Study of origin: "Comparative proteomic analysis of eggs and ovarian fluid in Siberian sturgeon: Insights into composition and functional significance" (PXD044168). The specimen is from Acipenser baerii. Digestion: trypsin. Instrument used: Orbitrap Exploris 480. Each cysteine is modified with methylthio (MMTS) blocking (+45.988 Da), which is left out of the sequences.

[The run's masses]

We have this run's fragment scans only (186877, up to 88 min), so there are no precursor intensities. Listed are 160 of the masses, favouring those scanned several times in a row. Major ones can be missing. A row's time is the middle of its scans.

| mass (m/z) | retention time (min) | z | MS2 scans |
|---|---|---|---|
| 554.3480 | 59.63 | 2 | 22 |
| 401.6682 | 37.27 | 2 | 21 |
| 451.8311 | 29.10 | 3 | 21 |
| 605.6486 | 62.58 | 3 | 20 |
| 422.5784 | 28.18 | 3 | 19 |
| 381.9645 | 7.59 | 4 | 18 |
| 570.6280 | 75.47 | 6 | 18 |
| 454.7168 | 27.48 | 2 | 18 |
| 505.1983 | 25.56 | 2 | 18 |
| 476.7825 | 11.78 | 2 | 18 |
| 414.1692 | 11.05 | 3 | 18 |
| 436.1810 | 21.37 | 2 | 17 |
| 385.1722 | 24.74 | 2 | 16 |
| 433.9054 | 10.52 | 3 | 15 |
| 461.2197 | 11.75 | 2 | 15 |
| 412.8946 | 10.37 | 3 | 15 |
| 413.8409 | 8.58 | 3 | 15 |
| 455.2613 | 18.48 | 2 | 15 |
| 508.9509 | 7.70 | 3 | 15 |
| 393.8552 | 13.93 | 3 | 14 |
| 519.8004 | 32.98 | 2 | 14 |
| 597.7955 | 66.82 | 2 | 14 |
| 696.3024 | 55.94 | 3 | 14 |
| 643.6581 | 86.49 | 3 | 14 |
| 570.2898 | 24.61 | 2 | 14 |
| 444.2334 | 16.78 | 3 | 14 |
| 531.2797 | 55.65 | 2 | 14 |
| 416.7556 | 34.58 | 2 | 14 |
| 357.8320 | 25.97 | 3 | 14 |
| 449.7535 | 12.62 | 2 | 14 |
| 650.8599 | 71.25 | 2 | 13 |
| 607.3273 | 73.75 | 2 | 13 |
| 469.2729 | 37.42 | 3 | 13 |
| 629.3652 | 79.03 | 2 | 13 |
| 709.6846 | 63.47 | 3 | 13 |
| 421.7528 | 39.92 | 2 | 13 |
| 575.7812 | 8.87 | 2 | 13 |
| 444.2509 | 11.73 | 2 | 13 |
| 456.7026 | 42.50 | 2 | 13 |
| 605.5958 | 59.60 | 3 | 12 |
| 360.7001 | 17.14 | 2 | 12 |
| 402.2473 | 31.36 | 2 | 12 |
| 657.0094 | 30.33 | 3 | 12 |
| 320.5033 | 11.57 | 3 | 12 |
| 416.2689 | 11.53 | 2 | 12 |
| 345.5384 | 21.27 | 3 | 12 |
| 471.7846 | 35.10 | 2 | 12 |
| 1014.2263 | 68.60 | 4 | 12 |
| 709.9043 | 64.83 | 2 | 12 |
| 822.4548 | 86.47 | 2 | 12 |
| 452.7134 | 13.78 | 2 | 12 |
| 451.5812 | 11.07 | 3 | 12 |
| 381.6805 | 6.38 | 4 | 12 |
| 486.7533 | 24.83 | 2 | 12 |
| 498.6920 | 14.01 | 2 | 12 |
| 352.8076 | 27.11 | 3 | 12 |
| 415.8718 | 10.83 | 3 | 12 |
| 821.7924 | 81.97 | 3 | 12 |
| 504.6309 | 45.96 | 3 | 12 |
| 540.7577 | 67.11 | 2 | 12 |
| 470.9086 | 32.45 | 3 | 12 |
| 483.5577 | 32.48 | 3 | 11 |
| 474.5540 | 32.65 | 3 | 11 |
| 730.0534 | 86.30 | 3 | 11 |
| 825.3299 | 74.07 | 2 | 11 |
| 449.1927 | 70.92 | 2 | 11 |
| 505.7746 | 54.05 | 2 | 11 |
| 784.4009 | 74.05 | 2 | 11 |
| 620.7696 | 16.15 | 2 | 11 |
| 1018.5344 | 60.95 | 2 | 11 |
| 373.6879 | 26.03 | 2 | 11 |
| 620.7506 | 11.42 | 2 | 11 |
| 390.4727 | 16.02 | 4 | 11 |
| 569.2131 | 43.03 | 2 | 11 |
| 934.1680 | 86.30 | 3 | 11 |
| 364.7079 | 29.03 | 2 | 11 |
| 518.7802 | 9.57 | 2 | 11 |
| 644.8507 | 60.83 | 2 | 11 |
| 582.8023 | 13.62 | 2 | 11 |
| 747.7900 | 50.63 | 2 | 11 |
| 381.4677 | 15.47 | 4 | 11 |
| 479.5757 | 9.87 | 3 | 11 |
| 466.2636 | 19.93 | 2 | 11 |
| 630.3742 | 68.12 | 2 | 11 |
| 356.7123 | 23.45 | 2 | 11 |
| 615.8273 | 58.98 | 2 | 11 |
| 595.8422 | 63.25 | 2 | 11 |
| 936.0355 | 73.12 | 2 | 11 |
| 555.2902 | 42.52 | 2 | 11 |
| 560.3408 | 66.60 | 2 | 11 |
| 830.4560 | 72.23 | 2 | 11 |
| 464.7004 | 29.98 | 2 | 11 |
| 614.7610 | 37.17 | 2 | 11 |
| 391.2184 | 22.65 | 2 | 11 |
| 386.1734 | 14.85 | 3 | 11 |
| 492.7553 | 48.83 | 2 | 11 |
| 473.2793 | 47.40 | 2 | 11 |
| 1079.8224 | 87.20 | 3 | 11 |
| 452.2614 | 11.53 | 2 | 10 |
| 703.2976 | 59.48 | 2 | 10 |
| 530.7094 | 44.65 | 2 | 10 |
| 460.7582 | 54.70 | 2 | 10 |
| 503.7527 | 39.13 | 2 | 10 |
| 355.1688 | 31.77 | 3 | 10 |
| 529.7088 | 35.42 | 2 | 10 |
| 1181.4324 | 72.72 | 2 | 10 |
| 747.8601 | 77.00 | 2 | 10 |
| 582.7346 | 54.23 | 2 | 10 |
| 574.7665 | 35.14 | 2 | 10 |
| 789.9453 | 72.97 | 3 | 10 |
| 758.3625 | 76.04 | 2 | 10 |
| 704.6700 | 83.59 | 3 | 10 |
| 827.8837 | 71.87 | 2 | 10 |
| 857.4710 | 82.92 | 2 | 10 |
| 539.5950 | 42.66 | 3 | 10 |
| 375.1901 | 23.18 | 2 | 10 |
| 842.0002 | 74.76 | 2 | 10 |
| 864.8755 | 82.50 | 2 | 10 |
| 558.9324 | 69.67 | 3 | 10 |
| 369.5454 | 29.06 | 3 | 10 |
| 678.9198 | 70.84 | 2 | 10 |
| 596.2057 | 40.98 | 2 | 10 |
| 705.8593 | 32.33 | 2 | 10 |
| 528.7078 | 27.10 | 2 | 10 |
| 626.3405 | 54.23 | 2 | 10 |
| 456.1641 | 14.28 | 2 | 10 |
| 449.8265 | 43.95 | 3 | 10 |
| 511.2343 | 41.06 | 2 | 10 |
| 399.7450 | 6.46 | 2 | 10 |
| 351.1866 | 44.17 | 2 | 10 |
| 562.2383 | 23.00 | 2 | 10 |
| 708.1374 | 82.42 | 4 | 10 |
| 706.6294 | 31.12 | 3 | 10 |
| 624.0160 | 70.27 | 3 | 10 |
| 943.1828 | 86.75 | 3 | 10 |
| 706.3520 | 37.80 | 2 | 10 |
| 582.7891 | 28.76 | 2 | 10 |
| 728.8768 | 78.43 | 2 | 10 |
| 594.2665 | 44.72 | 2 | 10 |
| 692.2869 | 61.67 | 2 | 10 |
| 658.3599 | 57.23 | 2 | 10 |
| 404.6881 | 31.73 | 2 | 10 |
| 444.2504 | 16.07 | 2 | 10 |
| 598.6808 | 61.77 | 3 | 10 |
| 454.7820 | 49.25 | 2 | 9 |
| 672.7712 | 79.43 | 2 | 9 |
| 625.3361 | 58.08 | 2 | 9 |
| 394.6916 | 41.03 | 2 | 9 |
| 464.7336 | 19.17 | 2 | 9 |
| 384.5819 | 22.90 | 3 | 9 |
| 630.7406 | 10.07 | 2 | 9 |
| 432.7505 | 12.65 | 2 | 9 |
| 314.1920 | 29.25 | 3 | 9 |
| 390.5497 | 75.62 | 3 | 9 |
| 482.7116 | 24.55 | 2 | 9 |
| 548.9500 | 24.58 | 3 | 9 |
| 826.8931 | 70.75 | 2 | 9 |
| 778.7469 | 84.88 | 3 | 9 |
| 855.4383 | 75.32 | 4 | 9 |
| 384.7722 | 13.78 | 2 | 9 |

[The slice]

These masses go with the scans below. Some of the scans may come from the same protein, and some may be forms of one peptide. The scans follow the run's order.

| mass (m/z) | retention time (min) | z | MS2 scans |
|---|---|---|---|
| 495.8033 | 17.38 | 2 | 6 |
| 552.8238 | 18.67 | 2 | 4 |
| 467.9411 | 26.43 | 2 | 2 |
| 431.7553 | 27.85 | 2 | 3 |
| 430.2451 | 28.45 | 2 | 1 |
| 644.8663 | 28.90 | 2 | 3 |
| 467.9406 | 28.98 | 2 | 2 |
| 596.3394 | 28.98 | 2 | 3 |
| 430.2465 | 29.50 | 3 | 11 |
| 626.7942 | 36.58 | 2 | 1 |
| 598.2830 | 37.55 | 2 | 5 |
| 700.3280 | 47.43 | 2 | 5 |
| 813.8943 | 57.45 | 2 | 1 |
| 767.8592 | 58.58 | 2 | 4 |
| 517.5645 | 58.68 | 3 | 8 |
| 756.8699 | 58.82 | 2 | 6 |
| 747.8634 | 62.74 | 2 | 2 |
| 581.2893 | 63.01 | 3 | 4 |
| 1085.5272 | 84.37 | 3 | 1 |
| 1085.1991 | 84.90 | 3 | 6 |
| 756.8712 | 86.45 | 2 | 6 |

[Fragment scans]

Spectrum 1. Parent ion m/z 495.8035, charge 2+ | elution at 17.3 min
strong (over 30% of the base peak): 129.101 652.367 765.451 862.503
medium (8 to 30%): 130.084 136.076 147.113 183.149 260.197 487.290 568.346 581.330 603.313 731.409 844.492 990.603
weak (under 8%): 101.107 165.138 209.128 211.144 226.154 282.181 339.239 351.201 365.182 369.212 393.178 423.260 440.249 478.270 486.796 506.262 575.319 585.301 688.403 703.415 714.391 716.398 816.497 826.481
Suggested sequence: KPLASAYIK (confidence 99%)
Protein: Vitellogenin-like (AOXY_G13922, A0AAD8G1Q3, Acipenser oxyrinchus)
Marked peaks: 101.11 a1, 129.10 y1-H2O, 130.08 y1-NH3, 136.08 immonium Y, 147.11 y1, 183.15 int. PL-CO, 209.13 b2-NH3, 211.14 int. PL, 226.15 b2, 260.20 y2, 282.18 int. PLA, 339.24 b3, 369.21 int. PLAS, 393.18 int. ASAY, 423.26 y3, 440.25 int. PLASA, 486.80 precursor-H2O++, 487.29 precursor-NH3++, 568.35 b6, 581.33 y5, 603.31 int. PLASAY, 652.37 y6, 703.42 a7, 731.41 b7, 765.45 y7, 816.50 a8, 826.48 b8-H2O, 844.49 b8, 862.50 y8, 990.60 precursor

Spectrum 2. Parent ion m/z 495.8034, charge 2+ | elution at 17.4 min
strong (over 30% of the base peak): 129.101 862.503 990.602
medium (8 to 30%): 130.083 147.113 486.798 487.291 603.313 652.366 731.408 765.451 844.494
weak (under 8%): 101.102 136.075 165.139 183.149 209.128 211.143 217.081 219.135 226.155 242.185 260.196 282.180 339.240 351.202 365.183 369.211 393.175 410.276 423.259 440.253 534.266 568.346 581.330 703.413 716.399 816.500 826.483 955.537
The same precursor as scan 1 and at about the same time. The peaks in common include scan 1's b8, y1, y2, y3, y5, y6, y7 and y8.
Suggested sequence: KPLASAYIK (confidence 99%)
Protein: Vitellogenin-like (AOXY_G13922, A0AAD8G1Q3, Acipenser oxyrinchus)
Marked peaks: 129.10 y1-H2O, 136.08 immonium Y, 147.11 y1, 183.15 int. PL-CO, 209.13 b2-NH3, 211.14 int. PL, 226.16 b2, 242.19 y2-H2O, 260.20 y2, 282.18 int. PLA, 339.24 b3, 369.21 int. PLAS, 393.18 int. ASAY, 410.28 b4, 423.26 y3, 440.25 int. PLASA, 486.80 precursor-H2O++, 487.29 precursor-NH3++, 568.35 b6, 581.33 y5, 603.31 int. PLASAY, 652.37 y6, 703.41 a7, 731.41 b7, 765.45 y7, 816.50 a8, 826.48 b8-H2O, 844.49 b8, 862.50 y8, 990.60 precursor

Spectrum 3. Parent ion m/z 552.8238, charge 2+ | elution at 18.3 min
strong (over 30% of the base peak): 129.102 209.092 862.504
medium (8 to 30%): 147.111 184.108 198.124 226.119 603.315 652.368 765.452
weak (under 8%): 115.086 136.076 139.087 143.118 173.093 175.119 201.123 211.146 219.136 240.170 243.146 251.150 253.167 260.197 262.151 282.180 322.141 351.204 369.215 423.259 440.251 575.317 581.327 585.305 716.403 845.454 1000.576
Compared with scan 1, the neutral mass is about 114.04 Da heavier. The peaks in common include scan 1's y1, y2, y3, y5, y6, y7 and y8. Moved by the same mass: scan 1's b7 to 845.45 (b8 here).
Suggested sequence: NKPLASAYIK (confidence 99%)
Protein: Vitellogenin-like (AOXY_G13922, A0AAD8G1Q3, Acipenser oxyrinchus)
Marked peaks: 129.10 y1-H2O, 136.08 immonium Y, 147.11 y1, 211.15 int. PL, 226.12 b2-NH3, 243.15 b2, 260.20 y2, 282.18 int. PLA, 322.14 int. SAY, 369.22 int. PLAS, 423.26 y3, 440.25 int. PLASA, 581.33 y5, 603.32 int. PLASAY, 652.37 y6, 765.45 y7, 845.45 b8, 862.50 y8

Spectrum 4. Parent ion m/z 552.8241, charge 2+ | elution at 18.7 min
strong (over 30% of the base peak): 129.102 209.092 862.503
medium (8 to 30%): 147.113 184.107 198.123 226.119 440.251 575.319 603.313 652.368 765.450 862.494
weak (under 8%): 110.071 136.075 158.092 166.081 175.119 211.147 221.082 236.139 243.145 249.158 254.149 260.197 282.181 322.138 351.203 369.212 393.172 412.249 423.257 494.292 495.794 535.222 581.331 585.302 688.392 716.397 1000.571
The same precursor as scan 3 and at about the same time. Recurring here: scan 3's b2, y1, y2, y3, y5, y6, y7 and y8.
Suggested sequence: NKPLASAYIK (confidence 99%)
Protein: Vitellogenin-like (AOXY_G13922, A0AAD8G1Q3, Acipenser oxyrinchus)
Marked peaks: 129.10 y1-H2O, 136.08 immonium Y, 147.11 y1, 226.12 b2-NH3, 243.15 b2, 254.15 b5-NH3++, 260.20 y2, 282.18 int. PLA, 322.14 int. SAY, 369.21 int. PLAS, 423.26 y3, 440.25 int. PLASA, 494.29 y4, 581.33 y5, 603.31 int. PLASAY, 652.37 y6, 765.45 y7, 862.50 y8

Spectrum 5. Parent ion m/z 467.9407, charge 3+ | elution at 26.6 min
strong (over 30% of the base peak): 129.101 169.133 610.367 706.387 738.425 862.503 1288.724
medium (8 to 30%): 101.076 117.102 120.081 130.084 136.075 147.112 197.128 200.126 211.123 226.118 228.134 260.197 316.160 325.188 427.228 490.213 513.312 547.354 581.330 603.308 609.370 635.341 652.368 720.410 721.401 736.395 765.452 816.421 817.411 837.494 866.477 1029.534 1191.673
Relative to scan 4, this peptide measures about 297.17 Da heavier. Recurring here: that scan's y1, y2, y5, y6, y7 and y8.
Suggested sequence: IPSNKPLASAYIK (confidence 99%)
Protein: Vitellogenin-like (AOXY_G13922, A0AAD8G1Q3, Acipenser oxyrinchus)
Marked peaks: 129.10 y1-H2O, 130.08 y1-NH3, 136.08 immonium Y, 147.11 y1, 260.20 y2, 427.23 int. PSNK, 581.33 y5, 635.34 y6-NH3, 652.37 y6, 765.45 y7, 862.50 y8, 1191.67 y11, 1288.72 y12

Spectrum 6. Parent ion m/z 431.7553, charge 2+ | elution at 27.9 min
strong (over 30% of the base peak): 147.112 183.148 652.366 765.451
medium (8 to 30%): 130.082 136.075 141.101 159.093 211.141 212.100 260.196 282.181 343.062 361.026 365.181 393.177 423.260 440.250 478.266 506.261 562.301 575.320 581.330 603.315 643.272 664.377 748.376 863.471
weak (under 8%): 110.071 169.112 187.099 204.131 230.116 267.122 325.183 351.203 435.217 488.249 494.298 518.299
Relative to scan 2, this peptide measures about 128.10 Da lighter. Recurring here: that scan's y1, y2, y3, y5, y6 and y7. Shifted by that mass: that scan's b3 to 211.14 (b2 here), b4 to 282.18 (b3 here), b6 to 440.25 (b5 here), b7 to 603.32 (b6 here).
Suggested sequence: PLASAYIK (confidence 99%)
Protein: Vitellogenin-like (AOXY_G13922, A0AAD8G1Q3, Acipenser oxyrinchus)
Marked peaks: 136.08 immonium Y, 147.11 y1, 183.15 a2, 211.14 b2, 260.20 y2, 282.18 b3, 351.20 b4-H2O, 393.18 int. ASAY, 423.26 y3, 440.25 b5, 494.30 y4, 575.32 a6, 581.33 y5, 603.32 b6, 652.37 y6, 765.45 y7

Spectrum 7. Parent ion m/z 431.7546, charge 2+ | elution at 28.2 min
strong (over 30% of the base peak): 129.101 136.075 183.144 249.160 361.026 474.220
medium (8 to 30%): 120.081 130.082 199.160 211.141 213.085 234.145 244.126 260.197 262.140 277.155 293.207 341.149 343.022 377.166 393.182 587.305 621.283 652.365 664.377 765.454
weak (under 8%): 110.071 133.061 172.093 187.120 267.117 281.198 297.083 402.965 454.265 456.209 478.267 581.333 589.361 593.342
Same precursor as scan 6 and at about the same time. The peaks in common include that scan's b2, y2, y5, y6 and y7.
Suggested sequence: PLASAYIK (confidence 75%); alternatively anything else (confidence 25%)
Protein: Vitellogenin-like (AOXY_G13922, A0AAD8G1Q3, Acipenser oxyrinchus), if the peptide is right
Marked peaks: 129.10 y1-H2O, 136.08 immonium Y, 211.14 b2, 260.20 y2, 581.33 y5, 652.37 y6, 765.45 y7

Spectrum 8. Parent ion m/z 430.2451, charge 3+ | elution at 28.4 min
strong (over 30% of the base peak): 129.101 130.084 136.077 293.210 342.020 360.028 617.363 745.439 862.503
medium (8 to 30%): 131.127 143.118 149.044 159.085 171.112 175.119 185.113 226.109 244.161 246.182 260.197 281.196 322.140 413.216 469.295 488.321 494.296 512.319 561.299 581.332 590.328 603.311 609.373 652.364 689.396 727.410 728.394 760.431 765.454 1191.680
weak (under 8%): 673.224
Against scan 5, this peptide measures about 113.09 Da lighter. Shared peaks include that scan's y2, y5, y6, y7, y8 and y11.
Suggested sequence: PSNKPLASAYIK (confidence 99%)
Protein: Vitellogenin-like (AOXY_G13922, A0AAD8G1Q3, Acipenser oxyrinchus)
Marked peaks: 129.10 y1-H2O, 130.08 y1-NH3, 136.08 immonium Y, 260.20 y2, 322.14 int. SAY, 494.30 y4, 581.33 y5, 603.31 int. PLASAY, 652.36 y6, 765.45 y7, 862.50 y8, 1191.68 y11

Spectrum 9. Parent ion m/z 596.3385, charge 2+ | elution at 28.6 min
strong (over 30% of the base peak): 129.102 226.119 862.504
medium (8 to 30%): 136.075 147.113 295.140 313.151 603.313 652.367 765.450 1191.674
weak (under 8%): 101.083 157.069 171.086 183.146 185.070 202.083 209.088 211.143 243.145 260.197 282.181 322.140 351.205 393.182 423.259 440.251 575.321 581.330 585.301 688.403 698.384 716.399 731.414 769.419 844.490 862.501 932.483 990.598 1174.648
Compared with scan 4, the neutral mass is about 87.03 Da heavier. The peaks in common include scan 4's y1, y2, y3, y5, y6, y7 and y8.
Suggested sequence: SNKPLASAYIK (confidence 99%)
Protein: Vitellogenin-like (AOXY_G13922, A0AAD8G1Q3, Acipenser oxyrinchus)
Marked peaks: 129.10 y1-H2O, 136.08 immonium Y, 147.11 y1, 202.08 b2, 211.14 int. PL, 243.15 int. NK, 260.20 y2, 282.18 int. PLA, 313.15 b3-NH3, 322.14 int. SAY, 423.26 y3, 440.25 int. PLASA, 581.33 y5, 603.31 int. PLASAY, 652.37 y6, 698.38 b7, 765.45 y7, 769.42 b8, 844.49 y8-H2O, 862.50 y8, 932.48 b9, 990.60 y9, 1191.67 precursor

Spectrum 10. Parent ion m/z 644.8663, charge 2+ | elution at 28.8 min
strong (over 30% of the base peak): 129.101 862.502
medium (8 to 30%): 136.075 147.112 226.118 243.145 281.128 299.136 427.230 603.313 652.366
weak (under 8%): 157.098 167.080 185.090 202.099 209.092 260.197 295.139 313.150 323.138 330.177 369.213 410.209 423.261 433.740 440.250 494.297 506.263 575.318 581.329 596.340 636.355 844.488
Same neutral mass as scan 8, in a different charge state and at about the same time. The peaks in common include scan 8's y2, y4, y5, y6 and y8.
Suggested sequence: PSNKPLASAYIK (confidence 99%)
Protein: Vitellogenin-like (AOXY_G13922, A0AAD8G1Q3, Acipenser oxyrinchus)
Marked peaks: 129.10 y1-H2O, 136.08 immonium Y, 147.11 y1, 157.10 a2, 167.08 b2-H2O, 185.09 b2, 243.15 int. NK, 260.20 y2, 281.13 b3-H2O, 299.14 b3, 330.18 int. SNK, 369.21 int. PLAS, 423.26 y3, 427.23 b4, 433.74 b9++, 440.25 int. PLASA, 494.30 y4, 581.33 y5, 596.34 y11++, 603.31 int. PLASAY, 636.36 precursor-NH3++, 652.37 y6, 844.49 y8-H2O, 862.50 y8

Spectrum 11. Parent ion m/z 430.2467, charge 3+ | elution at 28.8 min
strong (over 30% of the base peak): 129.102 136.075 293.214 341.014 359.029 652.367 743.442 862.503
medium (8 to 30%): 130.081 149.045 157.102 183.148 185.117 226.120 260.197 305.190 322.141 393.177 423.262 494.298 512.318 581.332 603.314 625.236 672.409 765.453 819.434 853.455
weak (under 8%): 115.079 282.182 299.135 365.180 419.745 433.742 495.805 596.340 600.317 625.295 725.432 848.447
Same neutral mass as scan 10, at another charge and at about the same time. The peaks in common include that scan's b9++, y2, y3, y4, y5, y6, y8 and y11++.
Suggested sequence: PSNKPLASAYIK (confidence 99%)
Protein: Vitellogenin-like (AOXY_G13922, A0AAD8G1Q3, Acipenser oxyrinchus)
Marked peaks: 129.10 y1-H2O, 136.08 immonium Y, 260.20 y2, 282.18 int. PLA, 299.14 b3, 322.14 int. SAY, 393.18 int. ASAY, 423.26 y3, 433.74 b9++, 494.30 y4, 495.81 y9++, 581.33 y5, 596.34 y11++, 603.31 int. PLASAY, 652.37 y6, 765.45 y7, 862.50 y8

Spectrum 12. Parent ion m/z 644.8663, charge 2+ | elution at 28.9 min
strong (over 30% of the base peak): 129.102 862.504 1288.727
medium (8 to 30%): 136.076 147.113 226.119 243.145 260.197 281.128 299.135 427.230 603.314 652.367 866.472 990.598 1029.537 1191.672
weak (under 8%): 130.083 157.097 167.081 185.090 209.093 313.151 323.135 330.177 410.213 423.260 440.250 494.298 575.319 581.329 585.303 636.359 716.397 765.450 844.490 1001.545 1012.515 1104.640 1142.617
Same precursor as scan 10 and at about the same time. The peaks in common include that scan's b4, y1, y2, y3, y4, y5, y6 and y8.
Suggested sequence: PSNKPLASAYIK (confidence 99%)
Protein: Vitellogenin-like (AOXY_G13922, A0AAD8G1Q3, Acipenser oxyrinchus)
Marked peaks: 129.10 y1-H2O, 136.08 immonium Y, 147.11 y1, 157.10 a2, 167.08 b2-H2O, 185.09 b2, 243.15 int. NK, 260.20 y2, 281.13 b3-H2O, 299.14 b3, 330.18 int. SNK, 423.26 y3, 427.23 b4, 440.25 int. PLASA, 494.30 y4, 581.33 y5, 603.31 int. PLASAY, 636.36 precursor-NH3++, 652.37 y6, 765.45 y7, 844.49 y8-H2O, 862.50 y8, 866.47 b9, 990.60 y9, 1001.55 a10, 1012.52 b10-NH3, 1029.54 b10, 1104.64 y10, 1142.62 b11, 1191.67 y11, 1288.73 precursor

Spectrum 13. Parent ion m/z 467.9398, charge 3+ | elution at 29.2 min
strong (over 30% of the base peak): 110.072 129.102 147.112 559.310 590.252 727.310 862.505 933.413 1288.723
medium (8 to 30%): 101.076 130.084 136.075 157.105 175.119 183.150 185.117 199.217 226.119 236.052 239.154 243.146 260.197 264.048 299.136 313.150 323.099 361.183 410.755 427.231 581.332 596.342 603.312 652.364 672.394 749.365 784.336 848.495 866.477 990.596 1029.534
The same precursor as scan 5, but 3 min later. Recurring here: that scan's y1, y2, y5, y6, y8 and y12.
Suggested sequence: IPSNKPLASAYIK (confidence 99%)
Protein: Vitellogenin-like (AOXY_G13922, A0AAD8G1Q3, Acipenser oxyrinchus)
Marked peaks: 129.10 y1-H2O, 130.08 y1-NH3, 136.08 immonium Y, 147.11 y1, 183.15 a2, 260.20 y2, 299.14 int. PSN, 427.23 int. PSNK, 581.33 y5, 596.34 y11++, 603.31 int. PLASAY, 652.36 y6, 862.51 y8, 990.60 y9, 1288.72 y12

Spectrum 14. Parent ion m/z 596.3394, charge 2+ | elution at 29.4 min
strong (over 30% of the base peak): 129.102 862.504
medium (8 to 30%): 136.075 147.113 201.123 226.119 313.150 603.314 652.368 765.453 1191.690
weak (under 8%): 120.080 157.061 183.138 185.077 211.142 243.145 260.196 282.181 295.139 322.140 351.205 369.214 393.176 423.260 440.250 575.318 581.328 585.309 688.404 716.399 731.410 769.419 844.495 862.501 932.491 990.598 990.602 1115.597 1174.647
Same precursor as scan 9. The peaks in common include that scan's y1, y2, y3, y5, y6, y7, y8 and y9.
Suggested sequence: SNKPLASAYIK (confidence 99%)
Protein: Vitellogenin-like (AOXY_G13922, A0AAD8G1Q3, Acipenser oxyrinchus)
Marked peaks: 129.10 y1-H2O, 136.08 immonium Y, 147.11 y1, 211.14 int. PL, 243.15 int. NK, 260.20 y2, 282.18 int. PLA, 313.15 b3-NH3, 322.14 int. SAY, 369.21 int. PLAS, 393.18 int. ASAY, 423.26 y3, 440.25 int. PLASA, 581.33 y5, 603.31 int. PLASAY, 652.37 y6, 765.45 y7, 769.42 b8, 844.50 y8-H2O, 862.50 y8, 932.49 b9, 990.60 y9

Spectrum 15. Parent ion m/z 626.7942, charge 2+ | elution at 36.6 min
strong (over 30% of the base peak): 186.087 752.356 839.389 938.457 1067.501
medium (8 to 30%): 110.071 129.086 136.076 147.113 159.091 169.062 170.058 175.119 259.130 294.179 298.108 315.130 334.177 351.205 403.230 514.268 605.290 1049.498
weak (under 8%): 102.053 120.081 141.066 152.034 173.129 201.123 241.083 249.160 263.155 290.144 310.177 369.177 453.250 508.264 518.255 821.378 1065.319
Suggested sequence: GQEVSFSDIDR (confidence 99%)
Protein: Vitellogenin-like (AOXY_G13922, A0AAD8G1Q3, Acipenser oxyrinchus)
Marked peaks: 120.08 immonium F, 169.06 b2-NH3, 175.12 y1, 186.09 b2, 290.14 y2, 315.13 b3, 334.18 int. VSF, 403.23 y3, 518.26 y4, 605.29 y5, 752.36 y6, 821.38 y7-H2O, 839.39 y7, 938.46 y8, 1049.50 y9-H2O, 1067.50 y9

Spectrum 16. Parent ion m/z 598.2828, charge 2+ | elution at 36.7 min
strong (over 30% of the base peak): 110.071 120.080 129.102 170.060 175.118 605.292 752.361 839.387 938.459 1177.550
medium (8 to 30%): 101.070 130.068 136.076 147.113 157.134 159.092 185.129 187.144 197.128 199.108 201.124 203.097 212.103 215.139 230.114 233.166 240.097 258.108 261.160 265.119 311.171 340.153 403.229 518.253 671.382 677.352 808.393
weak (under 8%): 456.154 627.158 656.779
Compared with scan 15, the neutral mass is about 57.02 Da lighter. Recurring here: scan 15's y1, y3, y4, y5, y6, y7 and y8. Moved by the same mass: scan 15's b3 to 258.11 (b2 here).
Suggested sequence: QEVSFSDIDR (confidence 99%)
Protein: Vitellogenin-like (AOXY_G13922, A0AAD8G1Q3, Acipenser oxyrinchus)
Marked peaks: 101.07 a1, 120.08 immonium F, 175.12 y1, 230.11 a2, 240.10 b2-H2O, 258.11 b2, 340.15 b3-NH3, 403.23 y3, 518.25 y4, 605.29 y5, 752.36 y6, 839.39 y7, 938.46 y8

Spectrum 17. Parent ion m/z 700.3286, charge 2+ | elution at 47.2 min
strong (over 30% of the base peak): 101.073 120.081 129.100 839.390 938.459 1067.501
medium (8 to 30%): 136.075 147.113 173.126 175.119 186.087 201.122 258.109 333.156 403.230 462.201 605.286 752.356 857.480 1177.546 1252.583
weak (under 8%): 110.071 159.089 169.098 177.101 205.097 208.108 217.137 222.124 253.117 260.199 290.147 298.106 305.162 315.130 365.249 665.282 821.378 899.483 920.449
Against scan 15, the neutral mass is about 147.07 Da heavier. Recurring here: that scan's y1, y2, y3, y5, y6, y7, y8 and y9. Shifted by that mass: scan 15's b2 to 333.16 (b3 here), b3 to 462.20 (b4 here).
Suggested sequence: FGQEVSFSDIDR (confidence 99%)
Protein: Vitellogenin-like (AOXY_G13922, A0AAD8G1Q3, Acipenser oxyrinchus)
Marked peaks: 101.07 immonium Q, 120.08 immonium F, 175.12 y1, 177.10 a2, 186.09 int. GQ, 205.10 b2, 258.11 int. QE, 290.15 y2, 305.16 a3, 315.13 int. GQE, 333.16 b3, 403.23 y3, 462.20 b4, 605.29 y5, 752.36 y6, 821.38 y7-H2O, 839.39 y7, 920.45 y8-H2O, 938.46 y8, 1067.50 y9, 1177.55 y10-H2O, 1252.58 y11

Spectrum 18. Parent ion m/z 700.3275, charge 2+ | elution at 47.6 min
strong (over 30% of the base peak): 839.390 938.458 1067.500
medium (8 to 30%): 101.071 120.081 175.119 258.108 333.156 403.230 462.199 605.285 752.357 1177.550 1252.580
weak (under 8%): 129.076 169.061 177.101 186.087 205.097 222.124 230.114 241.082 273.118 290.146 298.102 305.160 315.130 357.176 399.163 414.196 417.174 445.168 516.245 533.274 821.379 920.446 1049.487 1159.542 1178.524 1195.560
Same precursor as scan 17 and at about the same time. The peaks in common include that scan's y2, y3, y5, y6, y7, y8, y9 and y11.
Suggested sequence: FGQEVSFSDIDR (confidence 99%)
Protein: Vitellogenin-like (AOXY_G13922, A0AAD8G1Q3, Acipenser oxyrinchus)
Marked peaks: 101.07 immonium Q, 120.08 immonium F, 175.12 y1, 177.10 a2, 186.09 int. GQ, 205.10 b2, 230.11 int. QE-CO, 258.11 int. QE, 273.12 y2-NH3, 290.15 y2, 305.16 a3, 315.13 int. GQE, 333.16 b3, 357.18 int. QEV, 403.23 y3, 414.20 int. GQEV, 445.17 b4-NH3, 462.20 b4, 605.29 y5, 752.36 y6, 821.38 y7-H2O, 839.39 y7, 920.45 y8-H2O, 938.46 y8, 1049.49 y9-H2O, 1067.50 y9, 1177.55 y10-H2O, 1178.52 y10-NH3, 1195.56 y10, 1252.58 y11

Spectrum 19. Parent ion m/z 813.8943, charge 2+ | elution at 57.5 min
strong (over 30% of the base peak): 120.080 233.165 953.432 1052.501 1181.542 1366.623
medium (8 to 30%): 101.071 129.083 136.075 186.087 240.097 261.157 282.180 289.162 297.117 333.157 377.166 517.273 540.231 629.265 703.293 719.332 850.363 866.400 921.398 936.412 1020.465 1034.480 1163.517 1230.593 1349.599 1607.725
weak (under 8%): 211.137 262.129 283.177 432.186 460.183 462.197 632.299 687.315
Suggested sequence: LFGQEVSFSDIDRN (confidence 99%)
Protein: Vitellogenin-like (AOXY_G13922, A0AAD8G1Q3, Acipenser oxyrinchus)
Marked peaks: 101.07 immonium Q, 120.08 immonium F, 186.09 int. GQ, 233.17 a2, 261.16 b2, 289.16 y2, 333.16 int. FGQ, 462.20 int. FGQE, 517.27 y4, 632.30 y5, 719.33 y6, 866.40 y7, 936.41 y8-NH3, 953.43 y8, 1034.48 y9-H2O, 1052.50 y9, 1181.54 y10, 1349.60 y12-NH3, 1366.62 y12

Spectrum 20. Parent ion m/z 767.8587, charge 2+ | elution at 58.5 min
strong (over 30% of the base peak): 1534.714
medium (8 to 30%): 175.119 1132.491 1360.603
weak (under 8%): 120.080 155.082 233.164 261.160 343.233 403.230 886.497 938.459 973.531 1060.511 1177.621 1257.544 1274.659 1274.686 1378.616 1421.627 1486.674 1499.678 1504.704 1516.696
Suggested sequence: LFGQEVSFSDIDR plus a sodium ion in place of a proton (+21.982 Da), site not determined (confidence 40%); alternatively anything else (confidence 60%)
Protein: Vitellogenin-like (AOXY_G13922, A0AAD8G1Q3, Acipenser oxyrinchus), if the peptide is right
Marked peaks: 120.08 immonium F, 175.12 y1, 233.16 a2, 261.16 b2, 403.23 y3, 938.46 y8, 1132.49 b10, 1257.54 y11-NH3, 1360.60 b12, 1421.63 y12, 1534.71 precursor

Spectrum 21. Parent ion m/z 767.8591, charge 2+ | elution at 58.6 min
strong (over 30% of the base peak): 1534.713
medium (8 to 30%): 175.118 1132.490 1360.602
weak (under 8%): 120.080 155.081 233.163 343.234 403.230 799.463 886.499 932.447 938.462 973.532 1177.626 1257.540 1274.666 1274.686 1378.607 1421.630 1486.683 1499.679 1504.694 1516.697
Suggested sequence: LFGQEVSFSDIDR and a sodium ion in place of a proton (+21.982 Da), position not fixed by the fragments (confidence 40%); alternatively anything else (confidence 60%)
Protein: Vitellogenin-like (AOXY_G13922, A0AAD8G1Q3, Acipenser oxyrinchus), if the peptide is right
Marked peaks: 120.08 immonium F, 175.12 y1, 233.16 a2, 403.23 y3, 938.46 y8, 1132.49 b10, 1257.54 y11-NH3, 1360.60 b12, 1421.63 y12, 1534.71 precursor

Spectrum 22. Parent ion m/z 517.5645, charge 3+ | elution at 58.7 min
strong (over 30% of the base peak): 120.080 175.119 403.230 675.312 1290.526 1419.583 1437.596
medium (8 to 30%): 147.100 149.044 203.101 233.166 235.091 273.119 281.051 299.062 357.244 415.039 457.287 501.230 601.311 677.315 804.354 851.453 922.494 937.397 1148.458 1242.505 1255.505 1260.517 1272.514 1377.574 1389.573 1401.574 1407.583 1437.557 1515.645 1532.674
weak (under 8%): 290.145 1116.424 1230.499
Suggested sequence: LFGQEVSFSDIDR and a calcium ion in place of two protons (+37.947 Da), position not fixed by the fragments (confidence 35%); alternatively anything else (confidence 65%)
Protein: Vitellogenin-like (AOXY_G13922, A0AAD8G1Q3, Acipenser oxyrinchus), if the peptide is right
Marked peaks: 120.08 immonium F, 175.12 y1, 233.17 a2, 273.12 y2-NH3, 290.15 y2, 403.23 y3, 1148.46 b10, 1272.51 y11-H2O, 1290.53 y11, 1419.58 y12-H2O, 1437.60 y12

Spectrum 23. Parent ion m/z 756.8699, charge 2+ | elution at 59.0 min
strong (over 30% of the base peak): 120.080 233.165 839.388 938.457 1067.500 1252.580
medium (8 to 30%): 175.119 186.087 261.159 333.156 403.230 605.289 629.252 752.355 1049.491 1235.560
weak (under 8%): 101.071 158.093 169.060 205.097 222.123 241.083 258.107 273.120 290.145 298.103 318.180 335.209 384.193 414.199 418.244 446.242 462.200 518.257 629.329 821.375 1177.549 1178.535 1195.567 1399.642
Relative to scan 17, the neutral mass is about 113.08 Da heavier. Shared peaks include scan 17's y2, y3, y5, y6, y7, y8, y9 and y11. Moved by the same mass: that scan's b2 to 318.18 (b3 here), b3 to 446.24 (b4 here).
Suggested sequence: LFGQEVSFSDIDR (confidence 99%)
Protein: Vitellogenin-like (AOXY_G13922, A0AAD8G1Q3, Acipenser oxyrinchus)
Marked peaks: 101.07 immonium Q, 120.08 immonium F, 158.09 y1-NH3, 175.12 y1, 186.09 int. GQ, 205.10 int. FG, 233.17 a2, 258.11 int. QE, 261.16 b2, 273.12 y2-NH3, 290.15 y2, 318.18 b3, 333.16 int. FGQ, 403.23 y3, 414.20 int. GQEV, 418.24 a4, 446.24 b4, 462.20 int. FGQE, 518.26 y4, 605.29 y5, 752.36 y6, 821.38 y7-H2O, 839.39 y7, 938.46 y8, 1049.49 y9-H2O, 1067.50 y9, 1177.55 y10-H2O, 1178.54 y10-NH3, 1195.57 y10, 1235.56 y11-NH3, 1252.58 y11, 1399.64 y12

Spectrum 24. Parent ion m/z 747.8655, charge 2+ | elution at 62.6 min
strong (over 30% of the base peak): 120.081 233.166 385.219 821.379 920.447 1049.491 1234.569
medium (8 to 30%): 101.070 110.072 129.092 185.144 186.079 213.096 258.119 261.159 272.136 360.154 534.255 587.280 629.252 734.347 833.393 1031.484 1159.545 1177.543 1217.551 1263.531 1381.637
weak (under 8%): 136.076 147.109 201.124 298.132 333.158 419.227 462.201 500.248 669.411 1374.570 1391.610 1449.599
Compared with scan 23, the neutral mass is about 18.01 Da lighter. The peaks in common include scan 23's b2. Moved by the same mass: scan 23's y2 to 272.14, y3 to 385.22, y4 to 500.25, y5 to 587.28, y6 to 734.35.
Suggested sequence: LFGQEVSFSDID[-18.0106]R (confidence 85%); alternatively anything else (confidence 15%)
Protein: Vitellogenin-like (AOXY_G13922, A0AAD8G1Q3, Acipenser oxyrinchus)
Marked peaks: 101.07 immonium Q, 120.08 immonium F, 233.17 a2, 261.16 b2, 272.14 y2, 333.16 int. FGQ, 385.22 y3, 462.20 int. FGQE, 500.25 y4, 587.28 y5, 734.35 y6, 821.38 y7, 920.45 y8, 1031.48 y9-H2O, 1049.49 y9, 1159.55 y10-H2O, 1177.54 y10, 1217.55 y11-NH3, 1234.57 y11, 1381.64 y12

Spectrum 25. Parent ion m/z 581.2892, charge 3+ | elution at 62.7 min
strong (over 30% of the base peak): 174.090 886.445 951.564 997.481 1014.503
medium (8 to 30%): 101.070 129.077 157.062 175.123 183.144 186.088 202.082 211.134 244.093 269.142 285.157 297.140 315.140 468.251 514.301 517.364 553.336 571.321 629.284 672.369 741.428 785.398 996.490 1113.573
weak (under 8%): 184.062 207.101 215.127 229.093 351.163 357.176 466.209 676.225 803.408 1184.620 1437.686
Suggested sequence: NSIENAVQT[-18.0106]MTGPLER (confidence 85%); alternatively anything else (confidence 15%)
Protein: Vitellogenin-like (AOXY_G13922, A0AAD8G1Q3, Acipenser oxyrinchus)
Marked peaks: 101.07 immonium Q, 174.09 a2, 186.09 int. NA, 202.08 b2, 244.09 int. EN, 285.16 int. NAV, 357.18 int. IEN, 514.30 y4, 571.32 y5, 629.28 b6, 672.37 y6, 785.40 y7-H2O, 803.41 y7, 886.45 y8, 996.49 y9-H2O, 997.48 y9-NH3, 1014.50 y9, 1113.57 y10, 1184.62 y11

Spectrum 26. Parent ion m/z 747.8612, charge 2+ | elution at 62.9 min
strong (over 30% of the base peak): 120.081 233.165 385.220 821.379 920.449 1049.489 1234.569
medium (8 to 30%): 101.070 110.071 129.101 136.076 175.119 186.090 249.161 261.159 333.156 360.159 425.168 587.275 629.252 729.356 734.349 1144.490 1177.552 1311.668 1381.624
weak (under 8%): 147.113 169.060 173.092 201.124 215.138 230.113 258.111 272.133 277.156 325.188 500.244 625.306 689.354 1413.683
Same precursor as scan 24 and at about the same time. Shared peaks include that scan's y5, y6, y7, y8, y9, y10, y11 and y12.
Suggested sequence: LFGQEVSFSDID[-18.0106]R (confidence 90%)
Protein: Vitellogenin-like (AOXY_G13922, A0AAD8G1Q3, Acipenser oxyrinchus)
Marked peaks: 101.07 immonium Q, 120.08 immonium F, 175.12 y1, 233.17 a2, 261.16 b2, 272.13 y2, 333.16 int. FGQ, 385.22 y3, 500.24 y4, 587.28 y5, 734.35 y6, 821.38 y7, 920.45 y8, 1049.49 y9, 1177.55 y10, 1234.57 y11, 1381.62 y12

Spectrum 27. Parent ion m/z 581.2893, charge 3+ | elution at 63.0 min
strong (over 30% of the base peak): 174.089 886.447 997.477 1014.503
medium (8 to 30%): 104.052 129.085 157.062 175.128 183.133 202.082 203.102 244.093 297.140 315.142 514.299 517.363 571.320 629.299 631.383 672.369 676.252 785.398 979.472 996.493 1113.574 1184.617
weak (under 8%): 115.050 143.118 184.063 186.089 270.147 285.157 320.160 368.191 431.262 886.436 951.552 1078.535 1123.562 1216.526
Same precursor as scan 25 and at about the same time. Shared peaks include that scan's b2, y4, y5, y6, y8, y9, y10 and y11.
Suggested sequence: NSIENAVQT[-18.0106]MTGPLER (confidence 50%); alternatively NSIENAVQTMT[-18.0106]GPLER (confidence 15%); alternatively anything else (confidence 35%)
Protein: Vitellogenin-like (AOXY_G13922, A0AAD8G1Q3, Acipenser oxyrinchus), if the peptide is right
Marked peaks for the first candidate: 104.05 immonium M, 174.09 a2, 186.09 int. NA, 202.08 b2, 244.09 int. EN, 285.16 int. NAV, 514.30 y4, 571.32 y5, 672.37 y6, 785.40 y7-H2O, 886.45 y8, 996.49 y9-H2O, 997.48 y9-NH3, 1014.50 y9, 1113.57 y10, 1184.62 y11

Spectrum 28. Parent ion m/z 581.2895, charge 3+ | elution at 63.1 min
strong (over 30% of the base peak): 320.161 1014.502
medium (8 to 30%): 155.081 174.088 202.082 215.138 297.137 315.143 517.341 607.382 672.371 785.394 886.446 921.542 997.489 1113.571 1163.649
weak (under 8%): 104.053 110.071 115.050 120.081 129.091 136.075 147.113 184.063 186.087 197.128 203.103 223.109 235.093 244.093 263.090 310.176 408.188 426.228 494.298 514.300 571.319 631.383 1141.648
Suggested sequence: NSIENAVQT[-18.0106]MTGPLER (confidence 25%); alternatively NSIENAVQTMT[-18.0106]GPLER (confidence 10%); alternatively anything else (confidence 65%)
Protein: Vitellogenin-like (AOXY_G13922, A0AAD8G1Q3, Acipenser oxyrinchus), if the peptide is right
Marked peaks for the first candidate: 104.05 immonium M, 174.09 a2, 202.08 b2, 514.30 y4, 571.32 y5, 672.37 y6, 785.39 y7-H2O, 886.45 y8, 1014.50 y9, 1113.57 y10

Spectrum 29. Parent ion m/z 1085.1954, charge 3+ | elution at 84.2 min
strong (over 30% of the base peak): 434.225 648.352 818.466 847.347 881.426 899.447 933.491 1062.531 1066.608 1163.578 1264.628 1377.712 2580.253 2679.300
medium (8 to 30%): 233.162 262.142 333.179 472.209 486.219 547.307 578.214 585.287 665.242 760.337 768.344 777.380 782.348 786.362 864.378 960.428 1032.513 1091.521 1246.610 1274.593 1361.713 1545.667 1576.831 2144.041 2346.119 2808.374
Compared with scan 19, the neutral mass is about 1626.79 Da heavier. Moved by the same mass: that scan's y4 to 2144.04 (y19 here), y6 to 2346.12 (y21 here), y8 to 2580.25 (y23 here), y9 to 2679.30 (y24 here), y10 to 2808.37 (y25 here).
Suggested sequence: LFGQEVSFSDIDRNSIENAVQTMTGPLER (confidence 60%); alternatively anything else (confidence 40%)
Protein: Vitellogenin-like (AOXY_G13922, A0AAD8G1Q3, Acipenser oxyrinchus), if the peptide is right
Marked peaks: 233.16 a2, 1032.51 y9, 2144.04 y19, 2346.12 y21, 2580.25 y23, 2679.30 y24, 2808.37 y25

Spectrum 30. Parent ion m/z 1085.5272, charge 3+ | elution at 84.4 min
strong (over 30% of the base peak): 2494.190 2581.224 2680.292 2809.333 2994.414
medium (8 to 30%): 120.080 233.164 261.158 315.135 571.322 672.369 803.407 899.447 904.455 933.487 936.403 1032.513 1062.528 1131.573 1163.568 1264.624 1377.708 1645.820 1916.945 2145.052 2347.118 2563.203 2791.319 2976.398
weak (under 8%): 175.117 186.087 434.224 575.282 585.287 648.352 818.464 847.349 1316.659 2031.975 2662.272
Compared with scan 19, the neutral mass is about 1627.79 Da heavier. Recurring here: scan 19's b2. Moved by the same mass: that scan's y2 to 1916.95 (y17 here), y4 to 2145.05 (y19 here), y6 to 2347.12 (y21 here), y7 to 2494.19 (y22 here), y8 to 2581.22 (y23 here).
Suggested sequence: LFGQEVSFSDIDRN[+0.9840]SIENAVQTMTGPLER (confidence 90%)
Protein: Vitellogenin-like (AOXY_G13922, A0AAD8G1Q3, Acipenser oxyrinchus)
Marked peaks: 120.08 immonium F, 175.12 y1, 186.09 int. GQ, 233.16 a2, 261.16 b2, 571.32 y5, 575.28 b5, 672.37 y6, 803.41 y7, 904.46 y8, 1032.51 y9, 1131.57 y10, 1316.66 y12, 1645.82 y15, 1916.95 y17, 2031.98 y18, 2145.05 y19, 2347.12 y21, 2494.19 y22, 2563.20 y23-H2O, 2581.22 y23, 2662.27 y24-H2O, 2680.29 y24, 2791.32 y25-H2O, 2809.33 y25, 2976.40 y27-H2O, 2994.41 y27

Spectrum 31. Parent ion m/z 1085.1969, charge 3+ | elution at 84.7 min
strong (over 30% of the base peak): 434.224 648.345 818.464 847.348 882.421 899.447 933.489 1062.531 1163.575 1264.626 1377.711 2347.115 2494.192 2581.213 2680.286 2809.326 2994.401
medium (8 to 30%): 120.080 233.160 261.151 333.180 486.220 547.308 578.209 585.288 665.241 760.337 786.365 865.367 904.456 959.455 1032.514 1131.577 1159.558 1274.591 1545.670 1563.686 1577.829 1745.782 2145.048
Compared with scan 30, the neutral mass is about 0.99 Da lighter. The peaks in common include scan 30's y8, y9 and y10.
Suggested sequence: LFGQEVSFSDIDRNSIENAVQTMTGPLER (confidence 60%); alternatively anything else (confidence 40%)
Protein: Vitellogenin-like (AOXY_G13922, A0AAD8G1Q3, Acipenser oxyrinchus), if the peptide is right
Marked peaks: 120.08 immonium F, 904.46 y8, 1032.51 y9, 1131.58 y10

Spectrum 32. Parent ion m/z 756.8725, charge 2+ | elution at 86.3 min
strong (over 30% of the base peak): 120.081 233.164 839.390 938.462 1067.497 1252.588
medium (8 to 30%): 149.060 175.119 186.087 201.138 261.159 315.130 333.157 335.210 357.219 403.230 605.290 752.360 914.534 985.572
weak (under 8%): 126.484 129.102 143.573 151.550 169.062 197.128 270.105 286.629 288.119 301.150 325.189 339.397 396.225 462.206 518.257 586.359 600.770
The same precursor as scan 23, but 27 min later. Recurring here: scan 23's y3, y4, y5, y6, y7, y8, y9 and y11.
Suggested sequence: LFGQEVSFSDIDR (confidence 99%)
Protein: Vitellogenin-like (AOXY_G13922, A0AAD8G1Q3, Acipenser oxyrinchus)
Marked peaks: 120.08 immonium F, 175.12 y1, 186.09 int. GQ, 233.16 a2, 261.16 b2, 315.13 int. GQE, 333.16 int. FGQ, 403.23 y3, 518.26 y4, 605.29 y5, 752.36 y6, 839.39 y7, 938.46 y8, 1067.50 y9, 1252.59 y11

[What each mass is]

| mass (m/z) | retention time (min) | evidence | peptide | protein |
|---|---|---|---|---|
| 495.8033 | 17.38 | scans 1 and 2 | KPLASAYIK | Vitellogenin-like (A0AAD8G1Q3) |
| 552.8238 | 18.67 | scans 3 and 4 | NKPLASAYIK | Vitellogenin-like (A0AAD8G1Q3) |
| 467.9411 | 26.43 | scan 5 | IPSNKPLASAYIK | Vitellogenin-like (A0AAD8G1Q3) |
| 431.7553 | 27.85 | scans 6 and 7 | PLASAYIK | Vitellogenin-like (A0AAD8G1Q3) |
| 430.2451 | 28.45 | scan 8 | PSNKPLASAYIK | Vitellogenin-like (A0AAD8G1Q3) |
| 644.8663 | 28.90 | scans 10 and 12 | PSNKPLASAYIK | Vitellogenin-like (A0AAD8G1Q3) |
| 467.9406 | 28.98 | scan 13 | IPSNKPLASAYIK | Vitellogenin-like (A0AAD8G1Q3) |
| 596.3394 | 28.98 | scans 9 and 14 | SNKPLASAYIK | Vitellogenin-like (A0AAD8G1Q3) |
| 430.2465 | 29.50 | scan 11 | PSNKPLASAYIK | Vitellogenin-like (A0AAD8G1Q3) |
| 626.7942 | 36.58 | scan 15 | GQEVSFSDIDR | Vitellogenin-like (A0AAD8G1Q3) |
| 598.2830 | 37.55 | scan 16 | QEVSFSDIDR | Vitellogenin-like (A0AAD8G1Q3) |
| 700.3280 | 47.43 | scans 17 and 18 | FGQEVSFSDIDR | Vitellogenin-like (A0AAD8G1Q3) |
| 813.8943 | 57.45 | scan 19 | LFGQEVSFSDIDRN | Vitellogenin-like (A0AAD8G1Q3) |
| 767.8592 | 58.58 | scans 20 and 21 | LFGQEVSFSDIDR plus a sodium ion in place of a proton (+21.982 Da), site not determined (only a guess) | Vitellogenin-like (A0AAD8G1Q3), if the peptide is right |
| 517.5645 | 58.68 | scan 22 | LFGQEVSFSDIDR and a calcium ion in place of two protons (+37.947 Da), position not fixed by the fragments (only a guess) | Vitellogenin-like (A0AAD8G1Q3), if the peptide is right |
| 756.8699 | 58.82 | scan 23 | LFGQEVSFSDIDR | Vitellogenin-like (A0AAD8G1Q3) |
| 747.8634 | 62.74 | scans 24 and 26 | LFGQEVSFSDID[-18.0106]R | Vitellogenin-like (A0AAD8G1Q3) |
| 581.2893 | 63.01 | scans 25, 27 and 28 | NSIENAVQT[-18.0106]MTGPLER | Vitellogenin-like (A0AAD8G1Q3) |
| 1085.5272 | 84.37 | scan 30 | LFGQEVSFSDIDRN[+0.9840]SIENAVQTMTGPLER | Vitellogenin-like (A0AAD8G1Q3) |
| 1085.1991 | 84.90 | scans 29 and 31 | LFGQEVSFSDIDRNSIENAVQTMTGPLER (uncertain) | Vitellogenin-like (A0AAD8G1Q3), if the peptide is right |
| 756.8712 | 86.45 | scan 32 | LFGQEVSFSDIDR | Vitellogenin-like (A0AAD8G1Q3) |

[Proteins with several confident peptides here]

- Scans 1, 2, 3, 4, 5, 6, 8, 9, 10, 11, 12, 13, 14, 15, 16, 17, 18, 19, 23, 24, 25, 26, 30 and 32: 13 peptides of Vitellogenin-like (AOXY_G13922, A0AAD8G1Q3, Acipenser oxyrinchus). These scans cover residues 718-759 of its 1749 residues. Scans 7, 20, 21, 22, 27, 28, 29 and 31 may belong here too.